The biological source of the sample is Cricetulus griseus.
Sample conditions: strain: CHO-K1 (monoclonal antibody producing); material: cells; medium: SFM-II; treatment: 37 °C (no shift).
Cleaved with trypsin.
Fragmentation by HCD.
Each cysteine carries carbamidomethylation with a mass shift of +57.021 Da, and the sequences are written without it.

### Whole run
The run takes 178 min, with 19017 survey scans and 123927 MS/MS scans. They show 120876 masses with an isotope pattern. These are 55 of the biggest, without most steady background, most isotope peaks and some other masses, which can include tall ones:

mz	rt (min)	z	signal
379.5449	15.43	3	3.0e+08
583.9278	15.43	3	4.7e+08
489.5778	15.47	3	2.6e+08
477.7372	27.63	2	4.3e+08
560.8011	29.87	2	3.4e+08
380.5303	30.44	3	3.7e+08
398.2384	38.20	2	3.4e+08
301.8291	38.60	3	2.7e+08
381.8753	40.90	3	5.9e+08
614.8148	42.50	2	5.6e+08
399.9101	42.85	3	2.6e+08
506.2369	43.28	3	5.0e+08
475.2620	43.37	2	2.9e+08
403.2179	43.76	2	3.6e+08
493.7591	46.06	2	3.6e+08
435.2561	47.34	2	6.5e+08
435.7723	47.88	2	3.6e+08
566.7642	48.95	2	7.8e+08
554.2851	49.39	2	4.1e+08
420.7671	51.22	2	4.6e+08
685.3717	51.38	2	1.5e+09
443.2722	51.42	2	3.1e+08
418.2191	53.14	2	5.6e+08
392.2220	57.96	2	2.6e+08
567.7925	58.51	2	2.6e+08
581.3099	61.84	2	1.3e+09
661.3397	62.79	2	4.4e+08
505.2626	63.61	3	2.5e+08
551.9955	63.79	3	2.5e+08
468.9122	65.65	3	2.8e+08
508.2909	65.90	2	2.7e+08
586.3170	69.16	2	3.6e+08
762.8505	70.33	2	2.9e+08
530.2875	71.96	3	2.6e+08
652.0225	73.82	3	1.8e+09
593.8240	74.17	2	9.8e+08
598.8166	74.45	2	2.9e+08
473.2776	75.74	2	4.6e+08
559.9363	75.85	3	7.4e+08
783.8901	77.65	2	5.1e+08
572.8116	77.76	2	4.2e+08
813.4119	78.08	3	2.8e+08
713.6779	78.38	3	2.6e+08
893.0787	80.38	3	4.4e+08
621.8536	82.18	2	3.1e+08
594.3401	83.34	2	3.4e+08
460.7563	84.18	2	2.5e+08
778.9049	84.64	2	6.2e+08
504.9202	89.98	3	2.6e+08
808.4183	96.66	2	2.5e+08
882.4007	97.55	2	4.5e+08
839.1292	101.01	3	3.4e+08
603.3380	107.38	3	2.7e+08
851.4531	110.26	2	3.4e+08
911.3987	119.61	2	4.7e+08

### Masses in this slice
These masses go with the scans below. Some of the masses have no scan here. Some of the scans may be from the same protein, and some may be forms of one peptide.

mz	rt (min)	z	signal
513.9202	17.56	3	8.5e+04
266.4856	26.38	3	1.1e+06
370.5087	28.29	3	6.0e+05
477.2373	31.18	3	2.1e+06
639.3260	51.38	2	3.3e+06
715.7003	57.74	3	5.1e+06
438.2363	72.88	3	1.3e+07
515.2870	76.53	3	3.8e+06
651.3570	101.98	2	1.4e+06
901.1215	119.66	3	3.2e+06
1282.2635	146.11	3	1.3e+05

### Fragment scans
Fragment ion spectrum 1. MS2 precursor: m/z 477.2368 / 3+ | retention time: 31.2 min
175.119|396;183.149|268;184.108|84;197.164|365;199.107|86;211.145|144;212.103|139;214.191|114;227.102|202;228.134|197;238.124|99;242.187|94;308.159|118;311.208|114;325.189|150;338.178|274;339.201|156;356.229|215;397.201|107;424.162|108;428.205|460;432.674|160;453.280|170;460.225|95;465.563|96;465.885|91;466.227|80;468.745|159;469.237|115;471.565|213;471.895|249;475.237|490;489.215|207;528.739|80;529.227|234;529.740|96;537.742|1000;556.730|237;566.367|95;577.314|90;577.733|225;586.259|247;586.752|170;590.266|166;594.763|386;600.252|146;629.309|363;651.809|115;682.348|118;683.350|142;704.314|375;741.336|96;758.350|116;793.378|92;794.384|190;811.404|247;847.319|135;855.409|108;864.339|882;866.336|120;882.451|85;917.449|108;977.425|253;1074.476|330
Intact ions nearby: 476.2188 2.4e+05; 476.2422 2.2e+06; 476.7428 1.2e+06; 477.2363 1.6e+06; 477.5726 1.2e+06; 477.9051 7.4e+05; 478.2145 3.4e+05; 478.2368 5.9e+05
Possible sequences:
* KINPLCNDHYR 99%
Protein: Lymphokine-activated killer T-cell-originated protein kinase (Pbk, G3HNI7)
Labelled peaks:
y8^2+	537.742
y6	864.339
y3	475.237
y1	175.119
y9^2+	594.763
y5	704.314
y8	1074.476
y2	338.178
int(PL-CO)	183.149
y7	977.425
precursor-NH3^3+ isotope	471.895
y8-NH3^2+	529.227
b3	356.229
precursor-NH3^3+	471.565
y7^2+	489.215
int(IN)	228.134
b4	453.280
y4	590.266
y6^2+	432.674
b3-NH3	339.201
int(INP)	325.189
int(PL)	211.145
int(NP)	212.103
y6-NH3	847.319
b8-H2O^2+	469.237
a2	214.191
y6-NH3^2+	424.162
y3^2+	238.124
b5	566.367
b2	242.187
int(NP-CO)	184.108
y8-H2O^2+	528.739

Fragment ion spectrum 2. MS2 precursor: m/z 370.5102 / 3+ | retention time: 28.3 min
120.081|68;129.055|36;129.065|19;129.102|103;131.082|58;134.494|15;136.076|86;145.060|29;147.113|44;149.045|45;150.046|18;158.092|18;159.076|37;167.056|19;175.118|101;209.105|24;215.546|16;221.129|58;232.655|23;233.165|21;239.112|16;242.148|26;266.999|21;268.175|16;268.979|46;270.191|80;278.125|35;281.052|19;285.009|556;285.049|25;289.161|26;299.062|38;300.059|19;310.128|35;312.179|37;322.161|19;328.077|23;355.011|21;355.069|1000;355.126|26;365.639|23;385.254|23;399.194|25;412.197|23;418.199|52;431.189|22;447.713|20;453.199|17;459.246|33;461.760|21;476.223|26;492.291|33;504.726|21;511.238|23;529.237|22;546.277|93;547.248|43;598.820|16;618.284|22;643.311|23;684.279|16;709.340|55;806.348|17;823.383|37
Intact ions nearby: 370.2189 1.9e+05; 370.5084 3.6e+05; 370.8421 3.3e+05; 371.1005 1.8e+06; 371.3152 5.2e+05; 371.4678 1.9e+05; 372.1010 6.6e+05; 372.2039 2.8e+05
Possible sequences:
* ASGANYSFHR 90%
Protein: Drebrin-like protein (Dbnl, G3HM98)
Labelled peaks:
y1	175.118
y4	546.277
immonium Y	136.076
immonium F	120.081
a2	131.082
y5	709.340
y6	823.383
b2	159.076
y2	312.179
y3	459.246
y8^2+	476.223
y6^2+	412.197
y7^2+	447.713
y1-NH3	158.092
y6-NH3	806.348

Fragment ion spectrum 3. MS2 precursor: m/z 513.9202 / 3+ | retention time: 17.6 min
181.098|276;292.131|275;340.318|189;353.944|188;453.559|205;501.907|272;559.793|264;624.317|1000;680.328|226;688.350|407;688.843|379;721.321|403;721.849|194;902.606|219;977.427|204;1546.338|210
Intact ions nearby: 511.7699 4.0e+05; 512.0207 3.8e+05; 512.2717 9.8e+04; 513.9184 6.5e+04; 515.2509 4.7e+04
Possible sequences:
* YQEQHRPSGPPSR with an M+1 precursor 90%
Protein: Drebrin-like protein (Dbnl, G3HM98)
Labelled peaks:
y11^2+	624.317
y12^2+	688.350
b2	292.131
y10^2+	559.793
y7-NH3	680.328

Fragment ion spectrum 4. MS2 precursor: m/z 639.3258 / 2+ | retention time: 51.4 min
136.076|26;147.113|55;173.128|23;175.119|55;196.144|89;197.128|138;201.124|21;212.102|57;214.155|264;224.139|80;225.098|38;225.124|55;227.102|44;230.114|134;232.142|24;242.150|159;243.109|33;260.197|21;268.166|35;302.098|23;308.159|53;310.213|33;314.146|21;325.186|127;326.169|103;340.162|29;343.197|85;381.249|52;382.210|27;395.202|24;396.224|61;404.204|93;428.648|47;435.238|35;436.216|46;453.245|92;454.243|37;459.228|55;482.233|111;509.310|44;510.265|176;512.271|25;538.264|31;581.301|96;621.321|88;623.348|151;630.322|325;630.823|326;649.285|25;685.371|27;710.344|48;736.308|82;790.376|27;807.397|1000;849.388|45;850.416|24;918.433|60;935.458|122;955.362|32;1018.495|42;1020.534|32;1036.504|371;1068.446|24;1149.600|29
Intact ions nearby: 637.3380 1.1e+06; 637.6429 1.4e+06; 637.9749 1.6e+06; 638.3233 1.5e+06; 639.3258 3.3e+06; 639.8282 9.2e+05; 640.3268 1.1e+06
Possible sequences:
* QLTQPEVSYGR 99%
Protein: Drebrin-like protein (Dbnl, G3HM98)
Labelled peaks:
y7	807.397
y9	1036.504
precursor-NH3^2+	630.823
precursor-H2O^2+	630.322
a2	214.155
b2	242.150
int(TQ)	230.114
b3-H2O	325.186
y8	935.458
y4	482.233
b3-NH3	326.169
y5	581.301
y7^2+	404.204
b4-H2O	453.245
b3	343.197
b2-H2O	224.139
y8-NH3	918.433
int(TQ-H2O)	212.102
b2-NH3	225.124
y8-H2O^2+	459.228
y1	175.119
y6	710.344
int(PE)	227.102
y9-H2O	1018.495
y10	1149.600
y7-NH3	790.376
immonium Y	136.076
y3	395.202
y2	232.142

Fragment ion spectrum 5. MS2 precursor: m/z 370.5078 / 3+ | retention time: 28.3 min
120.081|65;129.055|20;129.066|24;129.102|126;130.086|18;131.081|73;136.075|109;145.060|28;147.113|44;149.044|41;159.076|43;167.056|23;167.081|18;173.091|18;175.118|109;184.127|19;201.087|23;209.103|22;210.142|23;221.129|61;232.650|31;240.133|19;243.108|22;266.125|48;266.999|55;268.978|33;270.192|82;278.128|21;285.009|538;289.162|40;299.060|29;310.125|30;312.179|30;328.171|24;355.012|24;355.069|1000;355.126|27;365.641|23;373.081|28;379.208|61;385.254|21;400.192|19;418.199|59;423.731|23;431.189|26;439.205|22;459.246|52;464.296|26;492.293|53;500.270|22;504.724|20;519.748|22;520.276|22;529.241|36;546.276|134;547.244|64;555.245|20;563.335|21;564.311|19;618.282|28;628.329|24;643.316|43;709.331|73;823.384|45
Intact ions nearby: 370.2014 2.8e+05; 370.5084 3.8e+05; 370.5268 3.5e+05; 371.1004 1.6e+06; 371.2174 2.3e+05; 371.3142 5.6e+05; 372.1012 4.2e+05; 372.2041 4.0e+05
Same precursor as scan 2 and at about the same time. Recurring here: that scan's b2, y1, y2, y3, y4 and y6.
Possible sequences:
* ASGANYSFHR 99%
Protein: Drebrin-like protein (Dbnl, G3HM98)
Labelled peaks:
y4	546.276
immonium Y	136.075
y1	175.118
a2	131.081
immonium F	120.081
y3	459.246
y6	823.384
b2	159.076
y2	312.179
y7-NH3^2+	439.205
Apparently also in the isolation window: AHGLLAEENR/3 at m/z 370.53, with b2 209.103, b3 266.125, y2 289.162, b4 379.208, b5 492.293, y4 547.244, y5 618.282

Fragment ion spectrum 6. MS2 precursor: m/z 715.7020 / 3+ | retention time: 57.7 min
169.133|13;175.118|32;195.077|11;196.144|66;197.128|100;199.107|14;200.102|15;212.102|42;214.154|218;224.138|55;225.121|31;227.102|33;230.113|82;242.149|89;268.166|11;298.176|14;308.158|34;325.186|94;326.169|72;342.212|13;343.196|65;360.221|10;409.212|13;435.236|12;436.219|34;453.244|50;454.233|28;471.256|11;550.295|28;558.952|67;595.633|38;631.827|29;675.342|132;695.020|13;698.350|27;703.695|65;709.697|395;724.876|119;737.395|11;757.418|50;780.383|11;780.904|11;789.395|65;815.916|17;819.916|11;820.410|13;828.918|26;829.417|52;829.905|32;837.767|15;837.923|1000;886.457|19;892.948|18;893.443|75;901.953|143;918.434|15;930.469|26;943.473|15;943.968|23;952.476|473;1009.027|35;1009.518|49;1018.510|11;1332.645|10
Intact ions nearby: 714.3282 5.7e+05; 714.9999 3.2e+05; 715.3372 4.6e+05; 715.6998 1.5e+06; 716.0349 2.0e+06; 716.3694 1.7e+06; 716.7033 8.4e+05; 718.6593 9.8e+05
Relative to scan 4, the neutral mass is about 867.45 Da heavier. Shared peaks include scan 4's b2, b3 and y1. Shifted by that mass, divided by the ion's charge: that scan's y7^2+ to 837.923 (y15^2+ here).
Possible sequences:
* QLTQPEVSYGREPTPTVSR 99%
Protein: Drebrin-like protein (Dbnl, G3HM98)
Labelled peaks:
y15^2+	837.923
y17^2+	952.476
precursor-H2O^3+	709.697
a2	214.154
y16^2+	901.953
y12^2+	675.342
y13^2+	724.876
b3-H2O	325.186
b2	242.149
int(TQ)	230.113
y16-NH3^2+	893.443
b3-NH3	326.169
b3	343.196
y14^2+	789.395
b2-H2O	224.138
y15-NH3^2+	829.417
b4-H2O	453.244
y7	757.418
int(TQ-H2O)	212.102
y18^2+	1009.027
int(PE)	227.102
y1	175.118
b2-NH3	225.121
y11^2+	631.827
y10^2+	550.295
b4-NH3	454.233
y15-H2O^2+	828.918
y17-NH3^2+	943.968
y8	886.457
b16^2+	892.948
y17-H2O^2+	943.473
int(PT)	199.107
int(PTV)	298.176
b4	471.256
y12-NH3	1332.645

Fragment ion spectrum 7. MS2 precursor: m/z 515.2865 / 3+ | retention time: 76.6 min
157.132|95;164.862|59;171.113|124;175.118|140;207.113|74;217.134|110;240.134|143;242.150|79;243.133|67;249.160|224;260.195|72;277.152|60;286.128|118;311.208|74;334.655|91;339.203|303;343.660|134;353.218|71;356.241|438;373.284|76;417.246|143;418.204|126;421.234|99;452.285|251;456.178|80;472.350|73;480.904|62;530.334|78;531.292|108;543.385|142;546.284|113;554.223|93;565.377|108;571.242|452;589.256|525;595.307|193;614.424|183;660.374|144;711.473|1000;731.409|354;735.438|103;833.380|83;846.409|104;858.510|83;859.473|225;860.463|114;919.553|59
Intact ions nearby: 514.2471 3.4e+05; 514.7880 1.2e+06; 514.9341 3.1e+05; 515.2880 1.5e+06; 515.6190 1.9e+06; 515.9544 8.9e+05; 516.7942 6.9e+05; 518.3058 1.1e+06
Possible sequences:
* NKDSGSPFPAAVILK 99%
Protein: Lymphokine-activated killer T-cell-originated protein kinase (Pbk, G3HNI7)
Labelled peaks:
y7	711.473
b6	589.256
b6-H2O	571.242
y7^2+	356.241
int(PAAV)	339.203
int(PAAVI)	452.285
y6	614.424
int(PAA)	240.134
y5	543.385
b7^2+	343.660
int(AV)	171.113
b6-H2O^2+	286.128
b7-H2O^2+	334.655
b8	833.380
int(AAV)	242.150
y3	373.284
y4	472.350
y2	260.195

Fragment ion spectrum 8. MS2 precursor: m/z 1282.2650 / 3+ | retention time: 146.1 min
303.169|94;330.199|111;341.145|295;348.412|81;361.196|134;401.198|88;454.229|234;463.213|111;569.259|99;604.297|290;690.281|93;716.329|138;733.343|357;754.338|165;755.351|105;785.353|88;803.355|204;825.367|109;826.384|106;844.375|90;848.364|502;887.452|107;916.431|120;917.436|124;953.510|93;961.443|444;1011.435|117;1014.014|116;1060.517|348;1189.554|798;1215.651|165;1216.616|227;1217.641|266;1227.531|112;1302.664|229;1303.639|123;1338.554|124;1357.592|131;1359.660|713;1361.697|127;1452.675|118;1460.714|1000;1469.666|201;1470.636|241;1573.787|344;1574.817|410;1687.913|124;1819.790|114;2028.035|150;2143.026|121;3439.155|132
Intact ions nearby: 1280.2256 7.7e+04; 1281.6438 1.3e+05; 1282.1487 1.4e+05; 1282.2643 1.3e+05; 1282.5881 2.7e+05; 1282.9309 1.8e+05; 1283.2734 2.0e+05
Possible sequences:
* ALYDYQAADDTEISFDPENLITGIEVIDEGWWR 99%
Protein: Drebrin-like protein (Dbnl, G3HM98)
Labelled peaks:
y12	1460.714
y9	1189.554
y11	1359.660
y6	848.364
y7	961.443
y5	733.343
y8	1060.517
y13	1573.787
int(PEN)	341.145
y4	604.297
int(PENL)	454.229
y10	1302.664
b13	1469.666
b6	754.338
y2	361.196
b12-H2O	1338.554
b9	1011.435
y17^2+	1014.014
b11	1227.531
b4	463.213
b7	825.367
int(TGIE)	401.198

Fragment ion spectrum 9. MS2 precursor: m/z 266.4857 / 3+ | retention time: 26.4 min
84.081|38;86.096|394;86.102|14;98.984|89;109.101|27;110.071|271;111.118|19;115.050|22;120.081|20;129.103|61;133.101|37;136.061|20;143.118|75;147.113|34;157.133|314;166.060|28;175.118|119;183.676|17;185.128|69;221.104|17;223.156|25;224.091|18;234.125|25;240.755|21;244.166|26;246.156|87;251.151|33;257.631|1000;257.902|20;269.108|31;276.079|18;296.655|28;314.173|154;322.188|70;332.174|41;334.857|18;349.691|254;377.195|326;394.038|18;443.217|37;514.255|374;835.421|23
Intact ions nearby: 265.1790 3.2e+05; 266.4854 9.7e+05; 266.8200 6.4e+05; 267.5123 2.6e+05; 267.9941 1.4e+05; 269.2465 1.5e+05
Possible sequences:
* VALHMAR 99%
Protein: Lymphokine-activated killer T-cell-originated protein kinase (Pbk, G3HNI7)
Labelled peaks:
y4^2+	257.631
immonium L/I	86.096
y4	514.255
y3	377.195
int(AL-CO)	157.133
immonium H	110.071
y6^2+	349.691
y5^2+	314.173
y1	175.118
y2	246.156
a2	143.118
int(ALH)	322.188
int(AL)	185.128
int(LH)	251.151
int(HM)	269.108
int(LH-CO)	223.156

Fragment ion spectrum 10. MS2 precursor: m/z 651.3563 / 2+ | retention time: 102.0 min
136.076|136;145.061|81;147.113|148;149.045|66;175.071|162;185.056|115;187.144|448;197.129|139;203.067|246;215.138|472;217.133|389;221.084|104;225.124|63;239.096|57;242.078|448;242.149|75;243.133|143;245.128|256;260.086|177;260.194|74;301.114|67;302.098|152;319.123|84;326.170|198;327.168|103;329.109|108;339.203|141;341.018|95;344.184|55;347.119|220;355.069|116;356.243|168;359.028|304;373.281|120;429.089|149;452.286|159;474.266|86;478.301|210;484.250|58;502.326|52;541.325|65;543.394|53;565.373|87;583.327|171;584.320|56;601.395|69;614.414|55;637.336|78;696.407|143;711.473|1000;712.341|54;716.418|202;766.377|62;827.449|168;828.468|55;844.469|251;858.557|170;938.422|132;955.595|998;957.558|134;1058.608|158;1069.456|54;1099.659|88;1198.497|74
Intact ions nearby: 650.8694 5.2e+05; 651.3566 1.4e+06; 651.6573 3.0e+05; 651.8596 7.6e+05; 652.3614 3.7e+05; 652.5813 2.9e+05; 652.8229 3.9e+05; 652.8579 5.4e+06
Compared with scan 7, the neutral mass is about 242.14 Da lighter. Recurring here: that scan's y2, y3, y5, y6, y7 and y7^2+. Shifted by that mass: that scan's b6 to 347.119 (b4 here).
Possible sequences:
* DSGSPFPAAVILK 99%
Protein: Lymphokine-activated killer T-cell-originated protein kinase (Pbk, G3HNI7)
Labelled peaks:
y7	711.473
y9	955.595
b3-H2O	242.078
int(PF-CO)	217.133
int(PF)	245.128
b2	203.067
b4	347.119
y9^2+	478.301
b3	260.086
int(PFPAAV)	583.327
y8	858.557
y7^2+	356.243
a2	175.071
int(PAAVI)	452.286
y1	147.113
int(PAAV)	339.203
y3	373.281
b2-H2O	185.056
b4-H2O	329.109
y11	1099.659
int(PAAVIL)	565.373
a4	319.123
int(SG)	145.061
int(AAV)	242.149
y2	260.194
y11-H2O^2+	541.325
y6	614.414
y5	543.394
Apparently also in the isolation window: ELTLQDVELLK/2 at m/z 650.87, with b2 243.133, y4 502.326, y5 601.395, y6 716.418, y8 957.558, y9 1058.608

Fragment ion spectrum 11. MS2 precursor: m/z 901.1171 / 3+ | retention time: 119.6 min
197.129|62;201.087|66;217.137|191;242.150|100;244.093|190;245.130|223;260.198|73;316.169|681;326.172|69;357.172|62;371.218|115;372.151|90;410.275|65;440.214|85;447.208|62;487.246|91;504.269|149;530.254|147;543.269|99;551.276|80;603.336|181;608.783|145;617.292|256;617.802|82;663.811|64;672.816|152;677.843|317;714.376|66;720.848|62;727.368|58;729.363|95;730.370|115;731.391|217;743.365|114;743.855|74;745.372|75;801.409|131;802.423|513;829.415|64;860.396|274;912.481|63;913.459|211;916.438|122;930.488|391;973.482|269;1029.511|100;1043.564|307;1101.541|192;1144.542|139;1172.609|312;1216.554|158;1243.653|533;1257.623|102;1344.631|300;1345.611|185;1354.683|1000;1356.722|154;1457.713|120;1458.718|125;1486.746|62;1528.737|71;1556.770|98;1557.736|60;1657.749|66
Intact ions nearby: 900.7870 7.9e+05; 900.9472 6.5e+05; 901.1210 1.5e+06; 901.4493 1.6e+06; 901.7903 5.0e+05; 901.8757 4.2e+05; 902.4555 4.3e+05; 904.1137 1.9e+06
Possible sequences:
* KLDGETTDLQDQIAELQAQVDELK with an M+1 precursor 90%
Protein: Myosin-10 (Myh10, A0A8C2MKB2)
Labelled peaks:
y11	1243.653
y7	802.423
y8	930.488
y10	1172.609
y9	1043.564
b12	1344.631
b8	860.396
b9	973.482
y6	731.391
y8-NH3	913.459
b10	1101.541
int(QD)	244.093
y5	603.336
b11	1216.554
y12	1356.722
b12^2+	672.816
y4	504.269
b11^2+	608.783
b13 isotope	1458.718
b13	1457.713
int(LQ)	242.150
b5	543.269
b13^2+	729.363
b9^2+	487.246
int(QDQ)	372.151
b10^2+	551.276
b7	745.372
y2	260.198
b14	1528.737
int(AE)	201.087
y6-NH3	714.376
b12-H2O^2+	663.811
b15^2+	829.415
y8-H2O	912.481
b13-NH3^2+	720.848
b7-H2O	727.368

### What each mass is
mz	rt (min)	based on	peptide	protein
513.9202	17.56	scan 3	YQEQHRPSGPPSR with an M+1 precursor	Dbnl
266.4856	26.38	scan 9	VALHMAR	Pbk
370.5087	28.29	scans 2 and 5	ASGANYSFHR	Dbnl
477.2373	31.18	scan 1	KINPLCNDHYR	Pbk
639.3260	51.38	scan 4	QLTQPEVSYGR	Dbnl
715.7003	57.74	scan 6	QLTQPEVSYGREPTPTVSR	Dbnl
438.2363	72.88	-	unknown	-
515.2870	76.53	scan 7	NKDSGSPFPAAVILK	Pbk
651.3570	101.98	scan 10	DSGSPFPAAVILK	Pbk
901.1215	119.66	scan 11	KLDGETTDLQDQIAELQAQVDELK with an M+1 precursor	Myh10
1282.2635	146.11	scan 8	ALYDYQAADDTEISFDPENLITGIEVIDEGWWR	Dbnl

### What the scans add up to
- Scans 1, 7, 9 and 10: 4 peptides of Lymphokine-activated killer T-cell-originated protein kinase (Pbk, G3HNI7). These scans cover residues 65-75 and 131-152 of its 323 residues.
- Scans 2, 3, 4, 5, 6 and 8: 5 peptides of Drebrin-like protein (Dbnl, G3HM98). These scans cover residues 135-144, 224-236, 294-312 and 381-413 of its 433 residues.